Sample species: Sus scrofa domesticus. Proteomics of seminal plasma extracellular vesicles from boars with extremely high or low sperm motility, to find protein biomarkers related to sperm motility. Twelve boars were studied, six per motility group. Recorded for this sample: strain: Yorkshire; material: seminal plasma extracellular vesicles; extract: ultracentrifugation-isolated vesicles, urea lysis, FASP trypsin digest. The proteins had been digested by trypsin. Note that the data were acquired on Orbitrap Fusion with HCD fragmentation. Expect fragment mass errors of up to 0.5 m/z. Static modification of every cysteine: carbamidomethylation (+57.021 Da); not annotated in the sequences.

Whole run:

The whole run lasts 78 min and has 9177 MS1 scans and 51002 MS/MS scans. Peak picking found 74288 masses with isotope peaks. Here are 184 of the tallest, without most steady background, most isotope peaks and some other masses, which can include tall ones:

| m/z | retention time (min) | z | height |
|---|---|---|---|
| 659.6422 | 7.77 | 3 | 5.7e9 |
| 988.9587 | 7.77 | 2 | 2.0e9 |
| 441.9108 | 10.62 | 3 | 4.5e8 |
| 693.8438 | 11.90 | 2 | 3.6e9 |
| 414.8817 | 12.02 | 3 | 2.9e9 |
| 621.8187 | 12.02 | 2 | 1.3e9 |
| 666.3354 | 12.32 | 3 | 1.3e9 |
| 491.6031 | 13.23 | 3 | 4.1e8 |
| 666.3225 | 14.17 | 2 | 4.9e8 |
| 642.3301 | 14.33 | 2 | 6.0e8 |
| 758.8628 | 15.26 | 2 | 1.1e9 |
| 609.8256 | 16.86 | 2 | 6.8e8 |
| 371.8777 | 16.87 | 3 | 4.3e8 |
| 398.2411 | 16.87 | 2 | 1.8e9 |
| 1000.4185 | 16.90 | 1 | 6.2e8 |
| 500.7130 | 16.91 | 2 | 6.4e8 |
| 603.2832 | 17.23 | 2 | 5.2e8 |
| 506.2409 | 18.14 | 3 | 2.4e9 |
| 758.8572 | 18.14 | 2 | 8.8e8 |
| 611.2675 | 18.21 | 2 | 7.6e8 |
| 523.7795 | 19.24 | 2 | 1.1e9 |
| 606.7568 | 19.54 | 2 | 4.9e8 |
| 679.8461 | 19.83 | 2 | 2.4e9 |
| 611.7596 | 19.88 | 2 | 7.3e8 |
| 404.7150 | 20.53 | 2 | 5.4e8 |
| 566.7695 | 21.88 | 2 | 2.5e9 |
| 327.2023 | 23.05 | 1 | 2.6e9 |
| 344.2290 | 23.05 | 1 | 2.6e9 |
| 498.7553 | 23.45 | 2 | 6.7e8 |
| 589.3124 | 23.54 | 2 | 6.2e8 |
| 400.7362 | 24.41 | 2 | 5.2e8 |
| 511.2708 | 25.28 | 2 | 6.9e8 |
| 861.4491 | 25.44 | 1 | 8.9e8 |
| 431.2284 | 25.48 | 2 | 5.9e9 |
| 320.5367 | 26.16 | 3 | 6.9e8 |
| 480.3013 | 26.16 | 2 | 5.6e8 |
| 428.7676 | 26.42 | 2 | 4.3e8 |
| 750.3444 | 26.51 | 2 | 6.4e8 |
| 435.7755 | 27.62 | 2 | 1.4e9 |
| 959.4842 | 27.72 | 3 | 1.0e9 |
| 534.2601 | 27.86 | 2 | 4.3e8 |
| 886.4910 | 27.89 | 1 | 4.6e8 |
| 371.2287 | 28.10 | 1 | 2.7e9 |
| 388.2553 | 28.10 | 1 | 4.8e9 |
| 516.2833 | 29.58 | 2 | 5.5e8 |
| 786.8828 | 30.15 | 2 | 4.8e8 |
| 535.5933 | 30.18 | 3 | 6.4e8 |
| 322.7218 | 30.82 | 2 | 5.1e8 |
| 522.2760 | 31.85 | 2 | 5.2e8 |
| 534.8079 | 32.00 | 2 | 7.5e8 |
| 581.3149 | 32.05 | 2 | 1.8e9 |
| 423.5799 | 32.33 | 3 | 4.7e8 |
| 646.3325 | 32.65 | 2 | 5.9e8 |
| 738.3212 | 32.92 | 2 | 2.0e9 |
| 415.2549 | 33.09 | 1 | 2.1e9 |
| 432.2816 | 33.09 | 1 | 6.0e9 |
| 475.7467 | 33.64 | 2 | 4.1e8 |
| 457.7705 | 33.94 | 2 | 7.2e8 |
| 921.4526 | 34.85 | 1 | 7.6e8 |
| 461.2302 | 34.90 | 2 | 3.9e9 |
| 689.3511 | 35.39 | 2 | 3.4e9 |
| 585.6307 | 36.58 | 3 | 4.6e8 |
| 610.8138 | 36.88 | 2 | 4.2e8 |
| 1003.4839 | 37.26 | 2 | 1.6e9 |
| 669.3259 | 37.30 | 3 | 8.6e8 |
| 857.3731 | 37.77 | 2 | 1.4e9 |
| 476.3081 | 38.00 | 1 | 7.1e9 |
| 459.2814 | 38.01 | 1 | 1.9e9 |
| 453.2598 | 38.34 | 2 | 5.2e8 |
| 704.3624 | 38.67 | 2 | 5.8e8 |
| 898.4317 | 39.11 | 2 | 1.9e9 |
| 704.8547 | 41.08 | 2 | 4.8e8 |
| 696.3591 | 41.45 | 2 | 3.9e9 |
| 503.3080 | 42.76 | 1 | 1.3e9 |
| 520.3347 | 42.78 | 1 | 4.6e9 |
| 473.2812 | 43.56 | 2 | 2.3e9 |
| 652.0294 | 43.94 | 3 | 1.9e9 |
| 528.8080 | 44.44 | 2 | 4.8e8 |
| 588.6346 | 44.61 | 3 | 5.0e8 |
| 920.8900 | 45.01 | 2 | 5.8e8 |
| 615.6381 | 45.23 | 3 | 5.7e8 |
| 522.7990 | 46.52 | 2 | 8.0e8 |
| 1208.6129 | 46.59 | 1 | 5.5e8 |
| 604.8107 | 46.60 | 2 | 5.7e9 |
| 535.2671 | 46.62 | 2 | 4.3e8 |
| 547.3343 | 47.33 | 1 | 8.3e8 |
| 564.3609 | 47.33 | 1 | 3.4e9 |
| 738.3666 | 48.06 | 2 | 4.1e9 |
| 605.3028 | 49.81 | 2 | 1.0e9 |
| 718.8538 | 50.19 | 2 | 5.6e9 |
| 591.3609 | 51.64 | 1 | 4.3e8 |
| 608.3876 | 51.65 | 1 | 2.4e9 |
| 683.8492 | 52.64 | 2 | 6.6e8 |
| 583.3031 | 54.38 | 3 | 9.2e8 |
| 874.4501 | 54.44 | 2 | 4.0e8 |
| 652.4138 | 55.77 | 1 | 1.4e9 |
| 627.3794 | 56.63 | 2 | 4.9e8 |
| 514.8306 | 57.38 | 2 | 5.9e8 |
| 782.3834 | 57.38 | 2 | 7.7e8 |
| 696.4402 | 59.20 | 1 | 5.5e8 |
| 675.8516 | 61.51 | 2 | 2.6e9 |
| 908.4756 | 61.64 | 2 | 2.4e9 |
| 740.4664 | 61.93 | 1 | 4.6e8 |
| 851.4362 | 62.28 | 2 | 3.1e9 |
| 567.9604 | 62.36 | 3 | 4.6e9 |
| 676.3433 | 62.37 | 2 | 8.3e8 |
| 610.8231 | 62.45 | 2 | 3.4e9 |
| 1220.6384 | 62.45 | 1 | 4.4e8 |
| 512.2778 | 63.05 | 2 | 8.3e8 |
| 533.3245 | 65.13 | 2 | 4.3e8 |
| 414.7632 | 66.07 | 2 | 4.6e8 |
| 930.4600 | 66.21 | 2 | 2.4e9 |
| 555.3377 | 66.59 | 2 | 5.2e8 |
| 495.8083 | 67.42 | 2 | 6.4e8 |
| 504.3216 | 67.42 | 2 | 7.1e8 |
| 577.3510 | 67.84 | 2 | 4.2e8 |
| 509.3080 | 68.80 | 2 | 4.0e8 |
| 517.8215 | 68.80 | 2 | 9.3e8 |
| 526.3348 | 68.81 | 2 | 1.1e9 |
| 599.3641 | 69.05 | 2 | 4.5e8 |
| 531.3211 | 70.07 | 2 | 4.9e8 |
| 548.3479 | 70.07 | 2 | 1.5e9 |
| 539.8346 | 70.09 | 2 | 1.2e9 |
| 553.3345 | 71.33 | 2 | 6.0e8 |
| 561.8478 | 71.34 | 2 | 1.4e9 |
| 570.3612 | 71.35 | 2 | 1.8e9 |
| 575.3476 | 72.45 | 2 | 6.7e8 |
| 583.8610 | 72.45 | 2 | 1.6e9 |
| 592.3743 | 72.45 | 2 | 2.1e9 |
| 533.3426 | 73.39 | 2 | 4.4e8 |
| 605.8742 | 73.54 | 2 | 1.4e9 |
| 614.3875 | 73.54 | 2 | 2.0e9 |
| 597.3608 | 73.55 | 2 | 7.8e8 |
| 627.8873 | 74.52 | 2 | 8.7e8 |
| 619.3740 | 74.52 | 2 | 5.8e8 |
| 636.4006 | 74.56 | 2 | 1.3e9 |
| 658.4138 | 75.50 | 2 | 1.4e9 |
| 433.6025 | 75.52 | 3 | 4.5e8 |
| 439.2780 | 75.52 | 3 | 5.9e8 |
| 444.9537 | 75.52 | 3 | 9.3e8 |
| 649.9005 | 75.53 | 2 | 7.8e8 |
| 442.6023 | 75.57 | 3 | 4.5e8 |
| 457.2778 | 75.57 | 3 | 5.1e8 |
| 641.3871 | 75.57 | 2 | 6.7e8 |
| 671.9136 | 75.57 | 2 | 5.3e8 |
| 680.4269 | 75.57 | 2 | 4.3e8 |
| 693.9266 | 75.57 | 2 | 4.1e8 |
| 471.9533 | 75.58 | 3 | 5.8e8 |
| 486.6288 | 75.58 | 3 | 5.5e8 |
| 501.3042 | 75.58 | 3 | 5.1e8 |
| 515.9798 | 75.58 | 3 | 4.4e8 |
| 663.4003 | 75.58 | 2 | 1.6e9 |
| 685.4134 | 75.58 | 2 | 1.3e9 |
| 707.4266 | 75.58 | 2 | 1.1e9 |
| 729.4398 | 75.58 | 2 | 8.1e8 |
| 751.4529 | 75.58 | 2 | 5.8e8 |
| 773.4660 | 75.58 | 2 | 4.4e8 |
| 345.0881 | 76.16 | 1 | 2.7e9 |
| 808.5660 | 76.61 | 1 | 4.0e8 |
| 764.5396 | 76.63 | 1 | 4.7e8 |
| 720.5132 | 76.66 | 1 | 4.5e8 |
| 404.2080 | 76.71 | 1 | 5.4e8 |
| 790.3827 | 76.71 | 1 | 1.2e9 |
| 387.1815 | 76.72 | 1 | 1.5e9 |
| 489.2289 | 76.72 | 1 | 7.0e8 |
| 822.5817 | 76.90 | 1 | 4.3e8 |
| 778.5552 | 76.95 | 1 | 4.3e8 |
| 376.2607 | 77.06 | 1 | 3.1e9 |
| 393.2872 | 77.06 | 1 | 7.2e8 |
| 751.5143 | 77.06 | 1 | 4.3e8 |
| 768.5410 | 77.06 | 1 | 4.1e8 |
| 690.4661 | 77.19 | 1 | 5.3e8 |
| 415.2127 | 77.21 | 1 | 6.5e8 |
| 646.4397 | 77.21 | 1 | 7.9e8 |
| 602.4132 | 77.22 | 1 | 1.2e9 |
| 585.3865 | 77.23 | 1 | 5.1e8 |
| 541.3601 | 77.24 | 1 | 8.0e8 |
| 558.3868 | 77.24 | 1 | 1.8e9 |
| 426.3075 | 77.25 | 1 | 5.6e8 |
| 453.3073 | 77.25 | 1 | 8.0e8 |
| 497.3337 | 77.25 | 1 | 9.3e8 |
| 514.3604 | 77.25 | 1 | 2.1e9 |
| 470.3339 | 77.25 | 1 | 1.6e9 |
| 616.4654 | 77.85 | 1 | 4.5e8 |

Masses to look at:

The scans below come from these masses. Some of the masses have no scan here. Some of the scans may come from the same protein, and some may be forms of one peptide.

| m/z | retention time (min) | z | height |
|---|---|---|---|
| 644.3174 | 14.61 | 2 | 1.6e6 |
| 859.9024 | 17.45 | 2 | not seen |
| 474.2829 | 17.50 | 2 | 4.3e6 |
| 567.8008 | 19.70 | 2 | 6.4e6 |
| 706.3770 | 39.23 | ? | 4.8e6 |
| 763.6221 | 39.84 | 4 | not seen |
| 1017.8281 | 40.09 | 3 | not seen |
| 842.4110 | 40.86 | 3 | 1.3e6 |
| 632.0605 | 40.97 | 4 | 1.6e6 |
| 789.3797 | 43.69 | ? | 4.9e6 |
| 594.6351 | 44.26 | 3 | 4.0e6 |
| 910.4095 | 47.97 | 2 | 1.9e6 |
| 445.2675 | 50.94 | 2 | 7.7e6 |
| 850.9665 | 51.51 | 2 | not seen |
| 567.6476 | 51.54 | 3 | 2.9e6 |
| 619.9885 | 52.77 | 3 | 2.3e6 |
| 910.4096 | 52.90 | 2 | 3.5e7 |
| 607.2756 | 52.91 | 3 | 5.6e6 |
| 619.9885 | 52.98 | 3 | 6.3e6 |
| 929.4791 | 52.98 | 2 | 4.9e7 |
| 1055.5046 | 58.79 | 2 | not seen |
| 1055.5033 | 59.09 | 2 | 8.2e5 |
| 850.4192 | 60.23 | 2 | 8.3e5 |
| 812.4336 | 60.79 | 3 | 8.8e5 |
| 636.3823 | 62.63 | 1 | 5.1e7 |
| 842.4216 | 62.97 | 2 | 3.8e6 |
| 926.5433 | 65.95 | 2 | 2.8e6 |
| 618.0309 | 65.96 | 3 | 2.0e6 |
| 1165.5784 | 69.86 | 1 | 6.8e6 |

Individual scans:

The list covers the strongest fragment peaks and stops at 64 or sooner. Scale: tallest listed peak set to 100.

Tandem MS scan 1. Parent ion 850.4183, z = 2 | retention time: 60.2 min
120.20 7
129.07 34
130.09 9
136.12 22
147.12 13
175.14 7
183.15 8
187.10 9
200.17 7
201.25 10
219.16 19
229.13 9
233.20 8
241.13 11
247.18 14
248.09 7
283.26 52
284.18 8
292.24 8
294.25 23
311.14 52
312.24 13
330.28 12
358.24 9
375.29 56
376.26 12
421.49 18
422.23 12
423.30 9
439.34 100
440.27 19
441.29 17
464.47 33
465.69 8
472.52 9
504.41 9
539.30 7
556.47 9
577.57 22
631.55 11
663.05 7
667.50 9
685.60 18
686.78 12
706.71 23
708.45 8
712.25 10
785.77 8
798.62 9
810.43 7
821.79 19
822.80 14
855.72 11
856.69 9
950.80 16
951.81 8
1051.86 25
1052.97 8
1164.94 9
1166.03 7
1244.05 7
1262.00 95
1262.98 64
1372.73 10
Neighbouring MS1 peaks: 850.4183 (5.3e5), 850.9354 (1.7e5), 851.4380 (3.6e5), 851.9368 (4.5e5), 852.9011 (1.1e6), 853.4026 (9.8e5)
Fragment matches: 147.12 [y1+ +K]; 294.25 [y2+ +F]; 464.47 [y4+ +GL]; 577.57 [y5+ +I]; 706.71 [y6+ +E]; 821.79 [y7+ +D]; 950.80 [y8+ +E]; 1051.86 [y9+ +T]; 1164.94 [y10+ +L]; 1262.00 [y11+ +P]; 311.14 [b2+ +M(ox)Y]; 439.34 [b3+ +Q]; 1244.05 [y11-H2O+]; 421.49 [b3-H2O+]; 422.23 [b3-NH3+]; 283.26 [a2+]; 631.55 [b5-H2O+ or y11++]; 136.12 [imm. Y]; 440.27 [b3+ 13C]; 951.81 [y8+ 13C]; 1052.97 [y9+ 13C]; 1166.03 [y10+ 13C]; 1262.98 [y11+ 13C]
Likeliest peptide: M(ox)YQPLTEDEIGLFK
Match confidence: confident

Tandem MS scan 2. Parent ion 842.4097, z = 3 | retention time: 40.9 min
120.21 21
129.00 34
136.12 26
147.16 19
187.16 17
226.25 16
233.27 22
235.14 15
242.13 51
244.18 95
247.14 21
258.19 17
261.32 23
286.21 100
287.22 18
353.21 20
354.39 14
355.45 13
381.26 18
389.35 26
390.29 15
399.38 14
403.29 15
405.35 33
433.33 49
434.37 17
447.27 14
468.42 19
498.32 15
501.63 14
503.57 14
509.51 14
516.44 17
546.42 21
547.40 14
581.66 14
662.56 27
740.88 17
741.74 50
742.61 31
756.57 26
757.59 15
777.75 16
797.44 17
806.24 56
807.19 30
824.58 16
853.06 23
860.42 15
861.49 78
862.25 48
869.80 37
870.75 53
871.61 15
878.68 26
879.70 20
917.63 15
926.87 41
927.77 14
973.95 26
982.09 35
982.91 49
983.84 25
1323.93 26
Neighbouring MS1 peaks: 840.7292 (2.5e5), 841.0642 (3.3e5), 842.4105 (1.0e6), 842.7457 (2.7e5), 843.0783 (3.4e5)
Fragment matches: 147.16 [y1+ +K]; 244.18 [y2+ +P]; 381.26 [y3+ +H]; 468.42 [y4+ +S]; 581.66 [y5+ +L]; 741.74 [y6+ +C]; 878.68 [y7+ +H]; 1323.93 [y12+]; 662.56 [y12++]; 777.75 [y14++ +TE]; 806.24 [y15++ +G]; 869.80 [y16++ +Q]; 926.87 [y17++ +L]; 187.16 [b2+ +AD]; 286.21 [b3+ +V]; 433.33 [b4+ +F]; 546.42 [b5+ +I]; 824.58 [b16++]; 226.25 [y2-H2O+]; 917.63 [y17-H2O++]; 258.19 [a3+]; 120.21 [imm. F]; 434.37 [b4+ 13C]; 742.61 [y6+ 13C]
Likeliest peptide: ADVFIQLQGTEGSSDVHCLSHPK
Match confidence: confident

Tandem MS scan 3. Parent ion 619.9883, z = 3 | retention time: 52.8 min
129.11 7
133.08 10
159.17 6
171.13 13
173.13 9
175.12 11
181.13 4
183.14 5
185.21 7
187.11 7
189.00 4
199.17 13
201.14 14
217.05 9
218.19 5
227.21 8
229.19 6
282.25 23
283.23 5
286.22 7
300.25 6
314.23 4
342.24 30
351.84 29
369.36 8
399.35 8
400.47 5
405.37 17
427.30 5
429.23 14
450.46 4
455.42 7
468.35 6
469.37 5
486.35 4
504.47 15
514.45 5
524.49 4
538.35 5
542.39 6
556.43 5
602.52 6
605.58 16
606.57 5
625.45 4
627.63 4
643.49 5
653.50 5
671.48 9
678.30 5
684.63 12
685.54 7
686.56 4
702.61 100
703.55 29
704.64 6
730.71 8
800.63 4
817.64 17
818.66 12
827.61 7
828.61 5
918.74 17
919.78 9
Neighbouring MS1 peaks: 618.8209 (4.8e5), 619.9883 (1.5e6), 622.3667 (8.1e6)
Fragment matches: 175.12 [y1+ +R]; 405.37 [y3+ +TE]; 504.47 [y4+ +V]; 605.58 [y5+ +T]; 702.61 [y6+ +P]; 351.84 [y6++]; 817.64 [y7+ +D]; 918.74 [y8+ +T]; 730.71 [y13++]; 201.14 [b2+ +LS]; 300.25 [b3+ +V]; 399.35 [b4+ +V]; 827.61 [b8+]; 627.63 [b12++]; 282.25 [b3-H2O+]; 684.63 [y6-H2O+ or a7+]; 606.57 [y5+ 13C]; 703.55 [y6+ 13C]; 828.61 [b8+ 13C]; 919.78 [y8+ 13C]
Likeliest peptide: LSVVSPEDLTDPTVTER
Match confidence: confident

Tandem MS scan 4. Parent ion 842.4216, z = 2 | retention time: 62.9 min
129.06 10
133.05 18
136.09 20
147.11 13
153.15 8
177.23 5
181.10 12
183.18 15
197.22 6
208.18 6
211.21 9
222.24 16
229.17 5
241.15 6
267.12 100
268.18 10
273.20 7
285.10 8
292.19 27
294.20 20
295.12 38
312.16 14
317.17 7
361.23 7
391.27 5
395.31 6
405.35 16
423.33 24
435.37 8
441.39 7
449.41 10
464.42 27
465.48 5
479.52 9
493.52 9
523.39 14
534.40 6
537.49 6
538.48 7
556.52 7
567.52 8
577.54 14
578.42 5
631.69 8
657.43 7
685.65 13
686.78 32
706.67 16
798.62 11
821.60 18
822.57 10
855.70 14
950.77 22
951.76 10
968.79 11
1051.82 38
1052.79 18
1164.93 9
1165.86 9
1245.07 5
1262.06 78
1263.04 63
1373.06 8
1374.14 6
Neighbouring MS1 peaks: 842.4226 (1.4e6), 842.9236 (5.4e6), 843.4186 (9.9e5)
Relative to scan 1, this peptide measures about 15.99 Da lighter. Recurring here: that scan's y4+, y5+, y6+, y7+, y8+, y9+, y10+ and y11+. Moved by the same mass: that scan's b2+ to 295.12, b3+ to 423.33.
Fragment matches: 147.11 [y1+ +K]; 294.20 [y2+ +F]; 464.42 [y4+ +GL]; 577.54 [y5+ +I]; 706.67 [y6+ +E]; 821.60 [y7+ +D]; 950.77 [y8+ +E]; 1051.82 [y9+ +T]; 1164.93 [y10+ +L]; 1262.06 [y11+ +P]; 631.69 [y11++]; 295.12 [b2+ +MY]; 423.33 [b3+ +Q]; 686.78 [y12-H2O++]; 405.35 [b3-H2O+]; 267.12 [a2+]; 395.31 [a3+]; 136.09 [imm. Y]; 465.48 [y4+ 13C]; 578.42 [y5+ 13C]; 822.57 [y7+ 13C]; 951.76 [y8+ 13C]; 1052.79 [y9+ 13C]; 1165.86 [y10+ 13C]; 1263.04 [y11+ 13C]
Likeliest peptide: MYQPLTEDEIGLFK
Match confidence: confident

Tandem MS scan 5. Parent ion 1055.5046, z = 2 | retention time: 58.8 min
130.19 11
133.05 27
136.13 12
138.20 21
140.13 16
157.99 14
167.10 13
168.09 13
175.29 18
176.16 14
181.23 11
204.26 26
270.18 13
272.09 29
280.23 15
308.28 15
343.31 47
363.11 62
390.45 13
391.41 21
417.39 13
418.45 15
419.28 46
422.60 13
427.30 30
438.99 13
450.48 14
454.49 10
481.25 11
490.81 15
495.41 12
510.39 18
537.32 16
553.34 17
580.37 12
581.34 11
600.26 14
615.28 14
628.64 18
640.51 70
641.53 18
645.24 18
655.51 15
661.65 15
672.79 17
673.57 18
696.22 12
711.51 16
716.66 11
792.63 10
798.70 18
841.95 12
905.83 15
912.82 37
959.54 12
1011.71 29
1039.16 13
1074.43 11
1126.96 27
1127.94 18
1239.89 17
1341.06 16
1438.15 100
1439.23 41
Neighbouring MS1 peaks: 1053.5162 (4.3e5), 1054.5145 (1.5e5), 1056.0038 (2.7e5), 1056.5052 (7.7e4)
Fragment matches: 343.31 [y3+ +PAR]; 640.51 [y6+ +PSL]; 711.51 [y7+ +A]; 798.70 [y8+ +S]; 912.82 [y9+ +N]; 1011.71 [y10+ +V]; 1126.96 [y11+ +D]; 1239.89 [y12+ +L]; 1341.06 [y13+ +T]; 1438.15 [y14+ +P]; 363.11 [b3+ +SN(deam)C]; 510.39 [b4+ +F]; 673.57 [b5+ +Y]; 655.51 [b5-H2O+]; 175.29 [y1+ or a2+]; 136.13 [imm. Y]; 641.53 [y6+ 13C]; 1127.94 [y11+ 13C]; 1439.23 [y14+ 13C]
Likeliest peptide: SN(deam)CFYPTLDVNSAPSLPAR
Match confidence: confident

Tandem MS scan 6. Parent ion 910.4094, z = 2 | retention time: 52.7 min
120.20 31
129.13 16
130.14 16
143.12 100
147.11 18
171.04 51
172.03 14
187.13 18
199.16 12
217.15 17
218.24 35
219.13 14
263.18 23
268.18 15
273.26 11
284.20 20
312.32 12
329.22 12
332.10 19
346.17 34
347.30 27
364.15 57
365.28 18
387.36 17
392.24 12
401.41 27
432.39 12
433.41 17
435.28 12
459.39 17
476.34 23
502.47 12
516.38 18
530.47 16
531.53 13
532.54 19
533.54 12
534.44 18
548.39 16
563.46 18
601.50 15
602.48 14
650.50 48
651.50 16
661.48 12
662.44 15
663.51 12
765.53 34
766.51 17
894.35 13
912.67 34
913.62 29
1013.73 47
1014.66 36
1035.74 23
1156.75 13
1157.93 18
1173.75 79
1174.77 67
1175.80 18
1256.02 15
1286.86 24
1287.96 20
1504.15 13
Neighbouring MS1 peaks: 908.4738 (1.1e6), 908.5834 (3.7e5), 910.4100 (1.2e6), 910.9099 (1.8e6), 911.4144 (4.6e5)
Fragment matches: 147.11 [y1+ +K]; 218.24 [y2+ +A]; 476.34 [y4+ +EE]; 563.46 [y5+ +S]; 650.50 [y6+ +S]; 765.53 [y7+ +D]; 912.67 [y8+ +F]; 1013.73 [y9+ +T]; 1173.75 [y10+ +C]; 1286.86 [y11+ +L]; 171.04 [b2+ +AV]; 433.41 [b4+ +FD]; 534.44 [b5+ +T]; 459.39 [y4-NH3+]; 516.38 [b5-H2O+]; 143.12 [a2+]; 120.20 [imm. F]; 651.50 [y6+ 13C]; 766.51 [y7+ 13C]; 1014.66 [y9+ 13C]; 1174.77 [y10+ 13C]; 1287.96 [y11+ 13C]
Likeliest peptide: AVFDTLCTFDSSEEAK
Match confidence: confident

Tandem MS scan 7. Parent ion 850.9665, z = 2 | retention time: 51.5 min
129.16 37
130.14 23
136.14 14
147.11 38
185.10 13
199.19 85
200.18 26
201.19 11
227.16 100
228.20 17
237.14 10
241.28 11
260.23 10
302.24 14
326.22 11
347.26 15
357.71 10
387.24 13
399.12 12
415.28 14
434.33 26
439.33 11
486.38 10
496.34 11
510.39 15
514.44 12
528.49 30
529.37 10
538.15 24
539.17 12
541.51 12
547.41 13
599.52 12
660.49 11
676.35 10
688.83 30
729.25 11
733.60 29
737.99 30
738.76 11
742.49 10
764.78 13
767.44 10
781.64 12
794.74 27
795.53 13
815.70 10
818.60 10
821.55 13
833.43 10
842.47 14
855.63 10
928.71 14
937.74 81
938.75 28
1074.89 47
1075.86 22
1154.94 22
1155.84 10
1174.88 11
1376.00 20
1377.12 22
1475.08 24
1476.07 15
Fragment matches: 147.11 [y1+ +K]; 260.23 [y2+ +L]; 347.26 [y3+ +S]; 434.33 [y4+ +S]; 547.41 [y5+ +I]; 676.35 [y6+ +E]; 733.60 [y7+ +G]; 937.74 [y9+ +GF]; 1074.89 [y10+ +H]; 538.15 [y10++]; 1376.00 [y13+ +SDV]; 688.83 [y13++]; 1475.08 [y14+ +V]; 737.99 [y14++]; 794.74 [y15++ +I]; 227.16 [b2+ +II]; 326.22 [b3+ +V]; 528.49 [b5+ +SD]; 764.78 [b7+ +VH]; 821.55 [b8+ +G]; 1154.94 [b11+ +FGE]; 129.16 [y1-H2O+]; 510.39 [b5-H2O+]; 199.19 [a2+]; 599.52 [a6+]; 529.37 [b5+ 13C]; 938.75 [y9+ 13C]; 1075.86 [y10+ 13C]; 1155.84 [b11+ 13C]; 1476.07 [y14+ 13C]
Likeliest peptide: IIVSDVHGFGEISSLK
Match confidence: confident

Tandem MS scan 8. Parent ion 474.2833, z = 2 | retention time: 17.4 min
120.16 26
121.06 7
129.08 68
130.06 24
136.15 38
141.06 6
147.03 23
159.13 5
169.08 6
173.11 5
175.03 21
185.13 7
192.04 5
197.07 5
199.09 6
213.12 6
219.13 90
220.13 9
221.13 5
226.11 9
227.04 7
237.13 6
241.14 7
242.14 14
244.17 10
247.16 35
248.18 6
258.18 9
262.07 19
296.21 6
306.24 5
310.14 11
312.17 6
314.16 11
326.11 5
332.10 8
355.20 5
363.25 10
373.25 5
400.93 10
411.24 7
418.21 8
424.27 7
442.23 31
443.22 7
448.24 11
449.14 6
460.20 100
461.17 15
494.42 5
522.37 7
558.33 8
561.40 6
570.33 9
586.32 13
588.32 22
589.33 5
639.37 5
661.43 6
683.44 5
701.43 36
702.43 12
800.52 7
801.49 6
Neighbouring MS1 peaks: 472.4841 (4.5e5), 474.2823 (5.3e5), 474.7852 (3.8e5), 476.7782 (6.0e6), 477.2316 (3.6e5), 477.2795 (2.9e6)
Fragment matches: 147.03 [y1+ +K]; 262.07 [y2+ +D]; 363.25 [y3+ +T]; 460.20 [y4+ +P]; 588.32 [y5+ +K]; 701.43 [y6+ +L]; 800.52 [y7+ +V]; 400.93 [y7++]; 247.16 [b2+ +FV]; 129.08 [y1-H2O+]; 244.17 [y2-H2O+]; 570.33 [y5-H2O+]; 683.44 [y6-H2O+]; 219.13 [a2+]; 461.17 [y4+ 13C]; 589.33 [y5+ 13C]; 702.43 [y6+ 13C]
Likeliest peptide: FVLKPTDK
Match confidence: confident

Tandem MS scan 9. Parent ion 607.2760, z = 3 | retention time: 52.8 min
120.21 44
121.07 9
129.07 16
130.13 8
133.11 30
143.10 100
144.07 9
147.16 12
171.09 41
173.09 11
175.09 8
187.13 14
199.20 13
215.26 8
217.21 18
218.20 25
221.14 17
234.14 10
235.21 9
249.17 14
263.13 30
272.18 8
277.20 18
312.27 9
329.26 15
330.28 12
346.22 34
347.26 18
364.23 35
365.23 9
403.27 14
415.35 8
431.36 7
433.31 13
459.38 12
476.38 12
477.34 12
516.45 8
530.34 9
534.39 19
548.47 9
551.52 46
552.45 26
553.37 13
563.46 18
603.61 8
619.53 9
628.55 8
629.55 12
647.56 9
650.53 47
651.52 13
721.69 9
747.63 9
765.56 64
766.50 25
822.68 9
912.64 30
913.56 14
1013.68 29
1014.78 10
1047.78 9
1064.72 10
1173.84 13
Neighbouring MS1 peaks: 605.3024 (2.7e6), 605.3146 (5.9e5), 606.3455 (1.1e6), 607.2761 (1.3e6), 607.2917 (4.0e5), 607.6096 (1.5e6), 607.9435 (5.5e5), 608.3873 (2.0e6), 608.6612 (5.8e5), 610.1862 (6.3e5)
The same neutral mass as scan 6, in a different charge state and at about the same time. Recurring here: that scan's y2+, y4+, y5+, y6+, y7+, y8+, y9+ and y10+.
Fragment matches: 147.16 [y1+ +K]; 218.20 [y2+ +A]; 476.38 [y4+ +EE]; 563.46 [y5+ +S]; 650.53 [y6+ +S]; 765.56 [y7+ +D]; 912.64 [y8+ +F]; 1013.68 [y9+ +T]; 1173.84 [y10+ +C]; 171.09 [b2+ +AV]; 433.31 [b4+ +FD]; 534.39 [b5+ +T]; 647.56 [b6+ +L]; 329.26 [y3-H2O+]; 459.38 [y4-NH3+]; 415.35 [b4-H2O+]; 516.45 [b5-H2O+]; 143.10 [a2+]; 619.53 [a6+]; 629.55 [b11++ or b6-H2O+]; 120.21 [imm. F]; 651.52 [y6+ 13C]; 766.50 [y7+ 13C]; 913.56 [y8+ 13C]; 1014.78 [y9+ 13C]
Likeliest peptide: AVFDTLCTFDSSEEAK
Match confidence: confident

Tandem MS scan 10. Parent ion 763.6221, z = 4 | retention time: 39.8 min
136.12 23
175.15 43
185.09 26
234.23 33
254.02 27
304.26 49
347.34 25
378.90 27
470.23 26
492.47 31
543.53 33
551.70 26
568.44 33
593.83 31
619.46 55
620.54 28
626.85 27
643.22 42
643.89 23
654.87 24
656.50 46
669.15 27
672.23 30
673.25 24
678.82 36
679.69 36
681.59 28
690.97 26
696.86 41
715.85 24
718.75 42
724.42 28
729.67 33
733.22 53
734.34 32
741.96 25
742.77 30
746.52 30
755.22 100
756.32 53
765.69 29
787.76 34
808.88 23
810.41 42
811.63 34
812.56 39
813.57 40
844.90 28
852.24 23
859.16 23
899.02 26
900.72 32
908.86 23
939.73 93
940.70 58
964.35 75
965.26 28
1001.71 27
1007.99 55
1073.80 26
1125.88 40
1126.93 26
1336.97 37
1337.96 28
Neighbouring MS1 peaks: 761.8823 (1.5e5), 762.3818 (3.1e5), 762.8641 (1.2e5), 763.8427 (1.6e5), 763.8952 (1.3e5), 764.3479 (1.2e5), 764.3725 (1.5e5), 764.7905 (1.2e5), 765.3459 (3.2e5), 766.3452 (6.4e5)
Fragment matches: 175.15 [y1+ +R]; 304.26 [y2+ +E]; 619.46 [y4+ +WE]; 378.90 [y5++ +H]; 813.57 [y6+ +G]; 900.72 [y7+ +S]; 1001.71 [y8+ +T]; 1336.97 [y11+ +FTS]; 669.15 [y11++]; 964.35 [y16++]; 643.22 [y16+++]; 672.23 [y17+++ +S]; 568.44 [b5+]; 681.59 [b6+ +L]; 810.41 [b7+ +E]; 939.73 [b8+ +E]; 470.23 [b8++]; 1125.88 [b10+ +VS]; 808.88 [b14++]; 620.54 [y4+ 13C]; 940.70 [b8+ 13C]; 1126.93 [b10+ 13C]; 1337.96 [y11+ 13C]
Likeliest peptide: RPQVSLEEVSPQEHVFTSTSGHWEER
Match confidence: confident

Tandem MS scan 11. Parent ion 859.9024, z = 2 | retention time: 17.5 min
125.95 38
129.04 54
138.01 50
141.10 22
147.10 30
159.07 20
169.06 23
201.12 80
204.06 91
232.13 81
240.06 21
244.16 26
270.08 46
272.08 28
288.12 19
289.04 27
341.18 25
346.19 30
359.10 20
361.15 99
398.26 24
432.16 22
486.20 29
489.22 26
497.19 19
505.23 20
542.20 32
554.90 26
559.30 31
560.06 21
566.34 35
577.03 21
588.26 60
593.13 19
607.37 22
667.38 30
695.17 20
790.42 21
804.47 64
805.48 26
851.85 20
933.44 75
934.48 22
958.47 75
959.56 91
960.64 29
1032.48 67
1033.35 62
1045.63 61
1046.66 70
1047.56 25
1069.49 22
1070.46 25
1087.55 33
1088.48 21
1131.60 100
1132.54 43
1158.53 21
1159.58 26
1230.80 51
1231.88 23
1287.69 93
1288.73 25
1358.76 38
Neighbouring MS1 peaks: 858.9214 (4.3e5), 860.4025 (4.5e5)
Fragment matches: 346.19 [y3+ +GNR]; 667.38 [y6+ +GTY]; 804.47 [y7+ +H]; 933.44 [y8+ +E]; 1032.48 [y9+ +V]; 1131.60 [y10+ +V]; 566.34 [y10++]; 1230.80 [y11+ +V]; 1287.69 [y12+ +G]; 1358.76 [y13+ +A]; 232.13 [b2+ +CA]; 361.15 [b3+ +E]; 432.16 [b4+ +A]; 489.22 [b5+ +G]; 588.26 [b6+ +V]; 272.08 [y2-NH3+]; 204.06 [a2+]; 805.48 [y7+ 13C]; 934.48 [y8+ 13C]; 1132.54 [y10+ 13C]; 1231.88 [y11+ 13C]; 1288.73 [y12+ 13C]
Likeliest peptide: CAEAGVVVEHGTYGNR
Match confidence: confident

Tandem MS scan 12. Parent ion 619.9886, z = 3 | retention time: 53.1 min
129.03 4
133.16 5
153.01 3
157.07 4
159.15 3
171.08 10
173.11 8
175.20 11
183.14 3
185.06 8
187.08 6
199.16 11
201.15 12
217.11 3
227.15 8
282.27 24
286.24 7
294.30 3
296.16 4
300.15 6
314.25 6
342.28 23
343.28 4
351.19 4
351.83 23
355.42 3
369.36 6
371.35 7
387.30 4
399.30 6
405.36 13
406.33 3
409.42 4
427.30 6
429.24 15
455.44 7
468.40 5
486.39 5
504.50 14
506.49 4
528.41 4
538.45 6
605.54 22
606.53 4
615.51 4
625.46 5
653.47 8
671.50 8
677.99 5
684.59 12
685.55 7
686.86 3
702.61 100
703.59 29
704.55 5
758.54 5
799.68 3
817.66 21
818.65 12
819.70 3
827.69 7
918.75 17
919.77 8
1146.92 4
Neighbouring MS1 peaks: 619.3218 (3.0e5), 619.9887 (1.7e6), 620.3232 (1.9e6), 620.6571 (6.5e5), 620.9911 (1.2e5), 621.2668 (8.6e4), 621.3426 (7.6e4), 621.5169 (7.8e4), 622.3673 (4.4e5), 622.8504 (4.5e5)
The same precursor as scan 3 and at about the same time. Shared peaks include scan 3's y1+, y3+, y4+, y5+, y6+, y6++, y7+ and y8+.
Fragment matches: 175.20 [y1+ +R]; 405.36 [y3+ +TE]; 504.50 [y4+ +V]; 605.54 [y5+ +T]; 702.61 [y6+ +P]; 351.83 [y6++]; 817.66 [y7+ +D]; 409.42 [y7++]; 918.75 [y8+ +T]; 1146.92 [y10+ +DL]; 201.15 [b2+ +LS]; 827.69 [b8+]; 387.30 [y3-H2O+]; 282.27 [b3-H2O+]; 468.40 [b5-H2O+]; 684.59 [y6-H2O+ or a7+]; 406.33 [y3+ 13C]; 606.53 [y5+ 13C]; 703.59 [y6+ 13C]; 818.65 [y7+ 13C]; 919.77 [y8+ 13C]
Likeliest peptide: LSVVSPEDLTDPTVTER
Match confidence: confident

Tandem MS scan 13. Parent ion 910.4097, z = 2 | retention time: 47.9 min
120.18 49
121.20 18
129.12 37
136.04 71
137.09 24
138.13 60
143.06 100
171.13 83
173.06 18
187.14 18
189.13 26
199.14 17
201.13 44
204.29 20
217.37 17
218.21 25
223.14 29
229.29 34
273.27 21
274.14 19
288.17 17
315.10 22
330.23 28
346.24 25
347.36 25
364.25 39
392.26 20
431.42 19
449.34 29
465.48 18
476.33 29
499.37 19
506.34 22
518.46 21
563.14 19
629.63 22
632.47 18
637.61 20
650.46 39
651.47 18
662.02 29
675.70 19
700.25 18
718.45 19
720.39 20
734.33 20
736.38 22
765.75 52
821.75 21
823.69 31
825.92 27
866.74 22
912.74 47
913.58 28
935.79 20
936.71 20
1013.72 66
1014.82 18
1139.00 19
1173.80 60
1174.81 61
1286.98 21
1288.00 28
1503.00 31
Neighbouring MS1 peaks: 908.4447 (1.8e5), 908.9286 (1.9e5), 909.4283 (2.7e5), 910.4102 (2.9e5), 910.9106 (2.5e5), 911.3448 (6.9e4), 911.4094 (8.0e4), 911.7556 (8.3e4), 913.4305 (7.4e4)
The same precursor as scan 6, but 5 min earlier. Shared peaks include scan 6's y2+, y4+, y6+, y7+, y8+, y9+, y10+ and y11+.
Fragment matches: 218.21 [y2+ +AK]; 347.36 [y3+ +E]; 476.33 [y4+ +E]; 650.46 [y6+ +SS]; 765.75 [y7+ +D]; 912.74 [y8+ +F]; 1013.72 [y9+ +T]; 1173.80 [y10+ +C]; 1286.98 [y11+ +L]; 1503.00 [y13+ +DT]; 171.13 [b2+ +AV]; 632.47 [y6-H2O+]; 629.63 [b6-H2O+]; 120.18 [imm. F]; 651.47 [y6+ 13C]; 913.58 [y8+ 13C]; 1014.82 [y9+ 13C]
Likeliest peptide: AVFDTLCTFDSSEEAK
Match confidence: confident

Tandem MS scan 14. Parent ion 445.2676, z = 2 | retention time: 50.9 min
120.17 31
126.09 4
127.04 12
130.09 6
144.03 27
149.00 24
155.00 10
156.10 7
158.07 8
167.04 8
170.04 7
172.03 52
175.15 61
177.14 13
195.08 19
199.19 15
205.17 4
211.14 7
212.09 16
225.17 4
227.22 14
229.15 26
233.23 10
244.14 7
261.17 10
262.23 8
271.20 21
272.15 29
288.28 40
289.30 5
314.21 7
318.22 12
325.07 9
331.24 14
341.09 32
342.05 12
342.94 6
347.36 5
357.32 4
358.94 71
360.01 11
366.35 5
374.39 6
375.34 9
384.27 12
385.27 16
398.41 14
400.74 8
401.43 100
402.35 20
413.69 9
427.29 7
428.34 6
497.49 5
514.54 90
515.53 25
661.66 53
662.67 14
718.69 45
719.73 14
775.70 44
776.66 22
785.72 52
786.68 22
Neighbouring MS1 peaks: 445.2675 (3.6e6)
Fragment matches: 175.15 [y1+ +R]; 288.28 [y2+ +L]; 401.43 [y3+ +L]; 514.54 [y4+ +L]; 661.66 [y5+ +F]; 718.69 [y6+ +G]; 775.70 [y7+ +G]; 172.03 [b2+ +NG]; 229.15 [b3+ +G]; 497.49 [y4-NH3+]; 211.14 [b3-H2O+]; 212.09 [b3-NH3+]; 144.03 [a2+]; 120.17 [imm. F]; 402.35 [y3+ 13C]; 515.53 [y4+ 13C]; 662.67 [y5+ 13C]; 719.73 [y6+ 13C]; 776.66 [y7+ 13C]
Likeliest peptide: NGGFLLLR
Match confidence: confident

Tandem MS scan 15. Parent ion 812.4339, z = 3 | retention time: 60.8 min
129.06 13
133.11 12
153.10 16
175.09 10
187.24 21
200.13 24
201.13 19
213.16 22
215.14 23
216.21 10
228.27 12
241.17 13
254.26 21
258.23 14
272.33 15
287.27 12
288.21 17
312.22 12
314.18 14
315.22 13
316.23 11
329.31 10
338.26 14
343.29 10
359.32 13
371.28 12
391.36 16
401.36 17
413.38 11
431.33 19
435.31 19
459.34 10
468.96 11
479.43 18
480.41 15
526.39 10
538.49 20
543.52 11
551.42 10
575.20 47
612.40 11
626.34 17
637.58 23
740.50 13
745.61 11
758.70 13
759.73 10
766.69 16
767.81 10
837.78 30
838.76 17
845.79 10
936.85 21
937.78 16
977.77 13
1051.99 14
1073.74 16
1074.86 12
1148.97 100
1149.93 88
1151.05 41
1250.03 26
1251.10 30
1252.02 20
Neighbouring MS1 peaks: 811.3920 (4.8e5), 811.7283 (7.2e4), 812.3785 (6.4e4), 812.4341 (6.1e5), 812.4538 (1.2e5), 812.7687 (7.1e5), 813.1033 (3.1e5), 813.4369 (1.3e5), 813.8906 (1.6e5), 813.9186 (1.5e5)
Fragment matches: 288.21 [y2+ +LR]; 401.36 [y3+ +L]; 538.49 [y4+ +H]; 637.58 [y5+ +V]; 766.69 [y6+ +E]; 837.78 [y7+ +A]; 936.85 [y8+ +V]; 468.96 [y8++]; 1148.97 [y10+ +PD]; 575.20 [y10++]; 1250.03 [y11+ +T]; 215.14 [b2+ +LT]; 272.33 [b3+ +G]; 343.29 [b4+ +A]; 543.52 [b6+ +EA]; 758.70 [b9+ +SGA]; 1073.74 [b12+ +VTD]; 254.26 [b3-H2O+]; 612.40 [b7-H2O+]; 740.50 [b9-H2O+]; 187.24 [a2+]; 767.81 [y6+ 13C]; 838.76 [y7+ 13C]; 937.78 [y8+ 13C]; 1149.93 [y10+ 13C]
Likeliest peptide: LTGAEASGAVTDITPDVAEVHLLR
Match confidence: confident

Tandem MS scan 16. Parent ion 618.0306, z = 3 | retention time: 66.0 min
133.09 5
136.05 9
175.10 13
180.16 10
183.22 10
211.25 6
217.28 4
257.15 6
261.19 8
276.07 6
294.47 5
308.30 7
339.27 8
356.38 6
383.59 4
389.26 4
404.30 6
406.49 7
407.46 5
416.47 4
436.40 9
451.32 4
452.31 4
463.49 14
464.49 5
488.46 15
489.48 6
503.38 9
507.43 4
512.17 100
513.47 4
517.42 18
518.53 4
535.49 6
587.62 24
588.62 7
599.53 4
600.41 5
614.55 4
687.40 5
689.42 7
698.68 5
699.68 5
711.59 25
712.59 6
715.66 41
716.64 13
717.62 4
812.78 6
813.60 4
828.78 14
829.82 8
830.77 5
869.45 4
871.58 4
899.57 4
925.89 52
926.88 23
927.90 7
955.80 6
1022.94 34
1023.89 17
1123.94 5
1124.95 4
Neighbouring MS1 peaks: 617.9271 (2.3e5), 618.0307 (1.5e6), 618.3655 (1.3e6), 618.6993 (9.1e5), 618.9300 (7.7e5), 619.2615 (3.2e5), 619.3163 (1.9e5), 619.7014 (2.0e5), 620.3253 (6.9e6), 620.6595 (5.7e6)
Fragment matches: 175.10 [y1+ +R]; 488.46 [y4+ +SLL]; 587.62 [y5+ +V]; 715.66 [y6+ +Q]; 828.78 [y7+ +I]; 925.89 [y8+ +P]; 463.49 [y8++]; 1022.94 [y9+ +P]; 512.17 [y9++]; 1123.94 [y10+ +T]; 261.19 [b2+ +LM(ox)]; 389.26 [b3+ +Q]; 517.42 [b4+ +Q]; 698.68 [y6-NH3+]; 599.53 [b5-NH3+]; 711.59 [b6-H2O+]; 489.48 [y4+ 13C]; 518.53 [b4+ 13C]; 588.62 [y5+ 13C]; 716.64 [y6+ 13C]; 829.82 [y7+ 13C]; 926.88 [y8+ 13C]; 1023.89 [y9+ 13C]; 1124.95 [y10+ 13C]
Likeliest peptide: LM(ox)QQVLTPPIQVSLLR
Match confidence: confident

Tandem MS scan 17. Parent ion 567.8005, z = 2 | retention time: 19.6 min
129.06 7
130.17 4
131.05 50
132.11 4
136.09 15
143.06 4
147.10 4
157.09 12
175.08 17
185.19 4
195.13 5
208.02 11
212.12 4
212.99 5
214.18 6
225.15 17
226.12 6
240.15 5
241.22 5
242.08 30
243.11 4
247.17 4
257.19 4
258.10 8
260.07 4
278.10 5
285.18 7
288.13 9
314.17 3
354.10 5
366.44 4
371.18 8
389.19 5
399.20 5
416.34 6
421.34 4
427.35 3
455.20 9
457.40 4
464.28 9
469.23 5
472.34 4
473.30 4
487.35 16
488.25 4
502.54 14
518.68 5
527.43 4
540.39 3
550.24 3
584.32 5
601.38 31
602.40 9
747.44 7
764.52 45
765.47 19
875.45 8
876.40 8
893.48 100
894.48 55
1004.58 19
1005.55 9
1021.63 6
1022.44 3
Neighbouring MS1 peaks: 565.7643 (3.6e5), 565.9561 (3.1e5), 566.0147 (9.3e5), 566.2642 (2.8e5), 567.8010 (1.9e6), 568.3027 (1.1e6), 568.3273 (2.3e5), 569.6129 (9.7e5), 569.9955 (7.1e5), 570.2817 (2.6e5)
Fragment matches: 175.08 [y1+ +R]; 288.13 [y2+ +L]; 416.34 [y3+ +Q]; 487.35 [y4+ +A]; 601.38 [y5+ +N]; 764.52 [y6+ +Y]; 893.48 [y7+ +E]; 1021.63 [y8+ +Q]; 242.08 [b2+ +LQ]; 371.18 [b3+ +E]; 157.09 [y1-H2O+]; 399.20 [y3-NH3+]; 584.32 [y5-NH3+]; 747.44 [y6-NH3+]; 875.45 [y7-H2O+]; 876.40 [y7-NH3+]; 1004.58 [y8-NH3+]; 225.15 [b2-NH3+]; 354.10 [b3-NH3+]; 214.18 [a2+]; 136.09 [imm. Y]; 488.25 [y4+ 13C]; 602.40 [y5+ 13C]; 765.47 [y6+ 13C]; 894.48 [y7+ 13C]; 1005.55 [y8-NH3+ 13C]; 1022.44 [y8+ 13C]
Likeliest peptide: LQEYNAQLR
Match confidence: confident

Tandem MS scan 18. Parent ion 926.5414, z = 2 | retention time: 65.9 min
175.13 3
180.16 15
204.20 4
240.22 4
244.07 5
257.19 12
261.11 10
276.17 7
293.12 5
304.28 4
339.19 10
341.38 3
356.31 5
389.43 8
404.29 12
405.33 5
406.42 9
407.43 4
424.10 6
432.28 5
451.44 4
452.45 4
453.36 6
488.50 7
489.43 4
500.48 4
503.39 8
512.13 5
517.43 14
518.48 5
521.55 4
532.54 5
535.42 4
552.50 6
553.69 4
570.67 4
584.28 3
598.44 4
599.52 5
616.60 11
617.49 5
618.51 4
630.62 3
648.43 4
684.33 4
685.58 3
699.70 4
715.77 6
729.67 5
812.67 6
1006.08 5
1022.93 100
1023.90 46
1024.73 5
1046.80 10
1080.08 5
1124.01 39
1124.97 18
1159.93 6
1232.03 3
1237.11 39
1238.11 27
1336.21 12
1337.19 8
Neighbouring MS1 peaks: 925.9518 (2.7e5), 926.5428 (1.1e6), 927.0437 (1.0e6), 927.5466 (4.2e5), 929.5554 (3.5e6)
Same neutral mass as scan 16, at another charge and at about the same time. Shared peaks include that scan's b2+, b3+, b4+, y4+, y6+, y9+, y9++ and y10+.
Fragment matches: 488.50 [y4+]; 715.77 [y6+ +QV]; 1022.93 [y9+ +PPI]; 512.13 [y9++]; 1124.01 [y10+ +T]; 1237.11 [y11+ +L]; 1336.21 [y12+ +V]; 261.11 [b2+ +LM(ox)]; 389.43 [b3+ +Q]; 517.43 [b4+ +Q]; 616.60 [b5+ +V]; 729.67 [b6+ +L]; 570.67 [y5-NH3+]; 500.48 [b4-NH3+]; 598.44 [b5-H2O+]; 599.52 [b5-NH3+]; 812.67 [b7-H2O+]; 518.48 [b4+ 13C]; 617.49 [b5+ 13C]; 1023.90 [y9+ 13C]; 1124.97 [y10+ 13C]; 1238.11 [y11+ 13C]; 1337.19 [y12+ 13C]
Likeliest peptide: LM(ox)QQVLTPPIQVSLLR
Match confidence: confident

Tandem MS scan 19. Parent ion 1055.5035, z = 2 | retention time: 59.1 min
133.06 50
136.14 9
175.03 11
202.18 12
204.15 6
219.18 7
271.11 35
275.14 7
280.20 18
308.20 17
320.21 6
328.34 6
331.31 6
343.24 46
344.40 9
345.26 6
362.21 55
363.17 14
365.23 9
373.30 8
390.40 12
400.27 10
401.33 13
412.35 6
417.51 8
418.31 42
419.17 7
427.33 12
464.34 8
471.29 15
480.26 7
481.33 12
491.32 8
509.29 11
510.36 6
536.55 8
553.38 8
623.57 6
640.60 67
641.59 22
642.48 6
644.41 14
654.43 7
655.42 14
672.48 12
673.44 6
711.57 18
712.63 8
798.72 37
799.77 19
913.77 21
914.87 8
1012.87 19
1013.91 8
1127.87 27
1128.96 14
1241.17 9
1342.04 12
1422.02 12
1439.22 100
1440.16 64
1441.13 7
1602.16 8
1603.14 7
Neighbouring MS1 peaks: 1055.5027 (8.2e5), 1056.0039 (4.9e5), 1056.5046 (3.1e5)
Same precursor as scan 5 and at about the same time. A modification may sit on another residue here, which would move the fragments between the two sites. The peaks in common include that scan's y3+, y6+, y7+ and y8+.
Fragment matches: 343.24 [y3+ +PAR]; 640.60 [y6+ +PSL]; 711.57 [y7+ +A]; 798.72 [y8+ +S]; 913.77 [y9+ +N(deam)]; 1012.87 [y10+ +V]; 1127.87 [y11+ +D]; 1342.04 [y13+ +TL]; 1439.22 [y14+ +P]; 1602.16 [y15+ +Y]; 202.18 [b2+ +SN]; 362.21 [b3+ +C]; 509.29 [b4+ +F]; 672.48 [b5+ +Y]; 623.57 [y6-NH3+]; 1422.02 [y14-NH3+]; 491.32 [b4-H2O+]; 654.43 [b5-H2O+]; 655.42 [b5-NH3+]; 481.33 [a4+]; 644.41 [a5+]; 136.14 [imm. Y]; 363.17 [b3+ 13C]; 641.59 [y6+ 13C]; 673.44 [b5+ 13C]; 712.63 [y7+ 13C]; 799.77 [y8+ 13C]; 914.87 [y9+ 13C]; 1013.91 [y10+ 13C]; 1128.96 [y11+ 13C]; 1440.16 [y14+ 13C]; 1603.14 [y15+ 13C]
Likeliest peptide: SNCFYPTLDVN(deam)SAPSLPAR
Match confidence: confident

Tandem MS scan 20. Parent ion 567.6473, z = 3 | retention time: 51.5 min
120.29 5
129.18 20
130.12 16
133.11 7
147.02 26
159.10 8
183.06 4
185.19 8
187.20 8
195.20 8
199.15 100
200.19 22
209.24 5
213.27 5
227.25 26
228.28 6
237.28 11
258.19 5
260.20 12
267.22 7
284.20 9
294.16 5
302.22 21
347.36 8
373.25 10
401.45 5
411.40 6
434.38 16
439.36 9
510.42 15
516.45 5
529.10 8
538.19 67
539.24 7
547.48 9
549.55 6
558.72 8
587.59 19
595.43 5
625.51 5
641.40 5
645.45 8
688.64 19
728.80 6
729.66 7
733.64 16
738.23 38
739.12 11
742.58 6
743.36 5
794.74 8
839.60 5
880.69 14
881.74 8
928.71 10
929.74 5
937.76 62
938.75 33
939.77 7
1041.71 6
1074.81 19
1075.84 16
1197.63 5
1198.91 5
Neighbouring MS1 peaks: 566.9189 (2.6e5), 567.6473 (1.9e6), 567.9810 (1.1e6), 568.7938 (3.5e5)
The same neutral mass as scan 7, at another charge and at about the same time. Recurring here: that scan's y5+, y7+, y9+, y10+, y10++, y13++, y14++ and y15++.
Fragment matches: 147.02 [y1+ +K]; 260.20 [y2+ +L]; 347.36 [y3+ +S]; 434.38 [y4+ +S]; 547.48 [y5+ +I]; 733.64 [y7+ +GE]; 880.69 [y8+ +F]; 937.76 [y9+ +G]; 1074.81 [y10+ +H]; 538.19 [y10++]; 587.59 [y11++ +V]; 688.64 [y13++ +SD]; 738.23 [y14++ +V]; 794.74 [y15++ +I]; 227.25 [b2+ +II]; 411.40 [b8++]; 129.18 [y1-H2O+]; 529.10 [y10-H2O++]; 209.24 [b2-H2O+]; 510.42 [b5-H2O+]; 625.51 [b12-H2O++]; 199.15 [a2+]; 120.29 [imm. F]; 881.74 [y8+ 13C]; 938.75 [y9+ 13C]; 1075.84 [y10+ 13C]
Likeliest peptide: IIVSDVHGFGEISSLK
Match confidence: confident

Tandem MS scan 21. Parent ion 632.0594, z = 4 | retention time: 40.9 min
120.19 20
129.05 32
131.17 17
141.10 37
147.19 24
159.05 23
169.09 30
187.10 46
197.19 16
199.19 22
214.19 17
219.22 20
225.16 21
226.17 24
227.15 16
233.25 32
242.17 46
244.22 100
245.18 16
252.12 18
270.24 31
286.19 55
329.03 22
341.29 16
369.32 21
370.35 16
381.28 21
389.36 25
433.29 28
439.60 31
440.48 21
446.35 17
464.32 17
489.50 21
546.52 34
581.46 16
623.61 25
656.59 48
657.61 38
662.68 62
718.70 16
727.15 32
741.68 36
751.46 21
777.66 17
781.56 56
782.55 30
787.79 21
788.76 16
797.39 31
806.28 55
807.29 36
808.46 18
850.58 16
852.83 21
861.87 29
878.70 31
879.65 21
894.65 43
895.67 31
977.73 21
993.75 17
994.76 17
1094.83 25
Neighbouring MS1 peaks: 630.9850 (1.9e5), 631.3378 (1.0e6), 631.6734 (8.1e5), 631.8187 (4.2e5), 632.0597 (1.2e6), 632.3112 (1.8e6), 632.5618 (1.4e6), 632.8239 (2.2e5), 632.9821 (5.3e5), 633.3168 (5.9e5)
The same neutral mass as scan 2, in a different charge state and at about the same time. Shared peaks include that scan's y2+, y3+, y5+, y6+, y7+, y12++, y14++ and y15++.
Fragment matches: 147.19 [y1+ +K]; 244.22 [y2+ +P]; 381.28 [y3+ +H]; 581.46 [y5+ +LS]; 741.68 [y6+ +C]; 878.70 [y7+ +H]; 977.73 [y8+ +V]; 489.50 [y8++]; 662.68 [y12++]; 727.15 [y13++ +E]; 777.66 [y14++ +T]; 806.28 [y15++ +G]; 187.10 [b2+ +AD]; 286.19 [b3+ +V]; 433.29 [b4+ +F]; 546.52 [b5+ +I]; 159.05 [a2+]; 120.19 [imm. F]; 879.65 [y7+ 13C]
Likeliest peptide: ADVFIQLQGTEGSSDVHCLSHPK
Match confidence: confident

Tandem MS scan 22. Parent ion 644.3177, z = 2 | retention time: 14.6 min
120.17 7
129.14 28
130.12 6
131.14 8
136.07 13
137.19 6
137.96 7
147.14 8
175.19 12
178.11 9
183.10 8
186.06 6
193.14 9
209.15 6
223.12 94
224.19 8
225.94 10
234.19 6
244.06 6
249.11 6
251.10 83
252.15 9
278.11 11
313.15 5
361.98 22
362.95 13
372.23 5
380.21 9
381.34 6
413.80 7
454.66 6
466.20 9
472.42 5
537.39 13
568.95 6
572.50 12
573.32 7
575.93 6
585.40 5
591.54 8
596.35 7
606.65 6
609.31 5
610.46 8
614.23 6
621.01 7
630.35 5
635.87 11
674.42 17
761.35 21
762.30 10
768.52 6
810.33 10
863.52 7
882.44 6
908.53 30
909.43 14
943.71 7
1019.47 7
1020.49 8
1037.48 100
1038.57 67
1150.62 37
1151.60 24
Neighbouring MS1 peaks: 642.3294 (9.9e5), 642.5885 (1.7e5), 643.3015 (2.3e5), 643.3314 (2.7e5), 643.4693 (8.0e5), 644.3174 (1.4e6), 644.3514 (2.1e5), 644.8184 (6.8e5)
Fragment matches: 175.19 [y1+ +R]; 466.20 [y3+ +QY]; 537.39 [y4+ +A]; 674.42 [y5+ +H]; 761.35 [y6+ +S]; 908.53 [y7+ +F]; 1037.48 [y8+ +E]; 1150.62 [y9+ +L]; 575.93 [y9++]; 251.10 [b2+ +HL]; 380.21 [b3+ +E]; 614.23 [b5+ +FS]; 1019.47 [y8-H2O+]; 1020.49 [y8-NH3+]; 596.35 [b5-H2O+]; 223.12 [a2+]; 120.17 [imm. F]; 136.07 [imm. Y]; 762.30 [y6+ 13C]; 909.43 [y7+ 13C]; 1038.57 [y8+ 13C]; 1151.60 [y9+ 13C]
Likeliest peptide: HLEFSHAQYR
Match confidence: confident

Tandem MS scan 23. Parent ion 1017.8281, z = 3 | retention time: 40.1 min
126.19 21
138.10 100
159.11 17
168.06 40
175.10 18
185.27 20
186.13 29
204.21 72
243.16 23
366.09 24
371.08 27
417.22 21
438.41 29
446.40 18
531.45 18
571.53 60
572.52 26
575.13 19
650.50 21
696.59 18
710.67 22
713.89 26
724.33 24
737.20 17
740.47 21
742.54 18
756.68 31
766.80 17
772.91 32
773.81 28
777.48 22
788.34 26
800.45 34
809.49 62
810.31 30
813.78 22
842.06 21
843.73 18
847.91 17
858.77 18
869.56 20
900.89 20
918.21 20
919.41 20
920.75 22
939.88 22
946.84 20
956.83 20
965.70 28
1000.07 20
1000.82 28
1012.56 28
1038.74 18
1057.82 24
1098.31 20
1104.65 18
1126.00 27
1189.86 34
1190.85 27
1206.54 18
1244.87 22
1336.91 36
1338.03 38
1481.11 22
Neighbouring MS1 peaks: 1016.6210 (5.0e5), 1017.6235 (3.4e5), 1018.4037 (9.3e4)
Same neutral mass as scan 10, in a different charge state and at about the same time. Shared peaks include scan 10's b8+, b10+, y6+, y7+ and y11+.
Fragment matches: 756.68 [y5+]; 813.78 [y6+ +G]; 900.89 [y7+ +S]; 1189.86 [y10+ +TST]; 1336.91 [y11+ +F]; 939.88 [b8+]; 1038.74 [b9+ +V]; 1126.00 [b10+ +S]; 740.47 [b13++ +PQE]; 858.77 [b15++ +HV]; 1190.85 [y10+ 13C]
Likeliest peptide: RPQVSLEEVSPQEHVFTSTSGHWEER
Match confidence: fairly confident

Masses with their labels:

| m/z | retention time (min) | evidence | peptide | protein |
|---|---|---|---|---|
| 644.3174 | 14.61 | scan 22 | HLEFSHAQYR | NANS |
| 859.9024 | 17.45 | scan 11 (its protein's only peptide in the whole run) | CAEAGVVVEHGTYGNR | DTD2 (rests on one peptide) |
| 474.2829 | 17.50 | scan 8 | FVLKPTDK | Polycystin family receptor for egg jelly (A0A8D0Z542) |
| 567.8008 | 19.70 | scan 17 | LQEYNAQLR | Polycystin family receptor for egg jelly (A0A8D0Z542) |
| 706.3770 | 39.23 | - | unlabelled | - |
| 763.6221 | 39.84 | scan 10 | RPQVSLEEVSPQEHVFTSTSGHWEER | Polycystin family receptor for egg jelly (A0A8D0Z542) |
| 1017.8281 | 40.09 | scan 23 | RPQVSLEEVSPQEHVFTSTSGHWEER | Polycystin family receptor for egg jelly (A0A8D0Z542) |
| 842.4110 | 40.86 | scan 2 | ADVFIQLQGTEGSSDVHCLSHPK | Polycystin family receptor for egg jelly (A0A8D0Z542) |
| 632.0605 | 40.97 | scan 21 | ADVFIQLQGTEGSSDVHCLSHPK | Polycystin family receptor for egg jelly (A0A8D0Z542) |
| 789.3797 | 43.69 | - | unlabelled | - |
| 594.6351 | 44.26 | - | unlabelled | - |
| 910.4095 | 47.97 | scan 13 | AVFDTLCTFDSSEEAK | MUC20 |
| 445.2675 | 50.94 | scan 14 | NGGFLLLR | MUC20 |
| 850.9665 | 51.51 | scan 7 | IIVSDVHGFGEISSLK | Polycystin family receptor for egg jelly (A0A8D0Z542) |
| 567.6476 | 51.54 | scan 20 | IIVSDVHGFGEISSLK | Polycystin family receptor for egg jelly (A0A8D0Z542) |
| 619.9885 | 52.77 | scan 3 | LSVVSPEDLTDPTVTER | MUC20 |
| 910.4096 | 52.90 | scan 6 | AVFDTLCTFDSSEEAK | MUC20 |
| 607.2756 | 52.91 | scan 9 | AVFDTLCTFDSSEEAK | MUC20 |
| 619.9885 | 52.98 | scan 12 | LSVVSPEDLTDPTVTER | MUC20 |
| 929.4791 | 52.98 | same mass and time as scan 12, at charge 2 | LSVVSPEDLTDPTVTER | MUC20 |
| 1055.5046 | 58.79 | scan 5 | SN(deam)CFYPTLDVNSAPSLPAR | Polycystin family receptor for egg jelly (A0A8D0Z542) |
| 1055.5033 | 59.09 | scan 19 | SNCFYPTLDVN(deam)SAPSLPAR | Polycystin family receptor for egg jelly (A0A8D0Z542) |
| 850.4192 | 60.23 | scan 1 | M(ox)YQPLTEDEIGLFK | Polycystin family receptor for egg jelly (A0A8D0Z542) |
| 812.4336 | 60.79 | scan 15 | LTGAEASGAVTDITPDVAEVHLLR | Polycystin family receptor for egg jelly (A0A8D0Z542) |
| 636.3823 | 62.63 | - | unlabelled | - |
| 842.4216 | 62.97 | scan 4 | MYQPLTEDEIGLFK | Polycystin family receptor for egg jelly (A0A8D0Z542) |
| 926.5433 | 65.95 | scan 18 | LM(ox)QQVLTPPIQVSLLR | MUC20 |
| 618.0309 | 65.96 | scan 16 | LM(ox)QQVLTPPIQVSLLR | MUC20 |
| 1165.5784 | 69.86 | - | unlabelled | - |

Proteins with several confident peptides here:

- Scans 1, 2, 4, 5, 7, 8, 10, 15, 17, 19, 20, 21 and 23: 8 peptides of Polycystin family receptor for egg jelly (A0A8D0Z542). These scans cover residues 593-608, 879-897, 930-953, 1087-1094, 1249-1271, 1456-1481, 1676-1684 and 1688-1701 of its 2256 residues.
- Scans 3, 6, 9, 12, 13, 14, 16 and 18: 4 peptides of Mucin 20, cell surface associated (MUC20, F6Q8N2). These scans cover residues 211-226 and 525-565 of its 569 residues.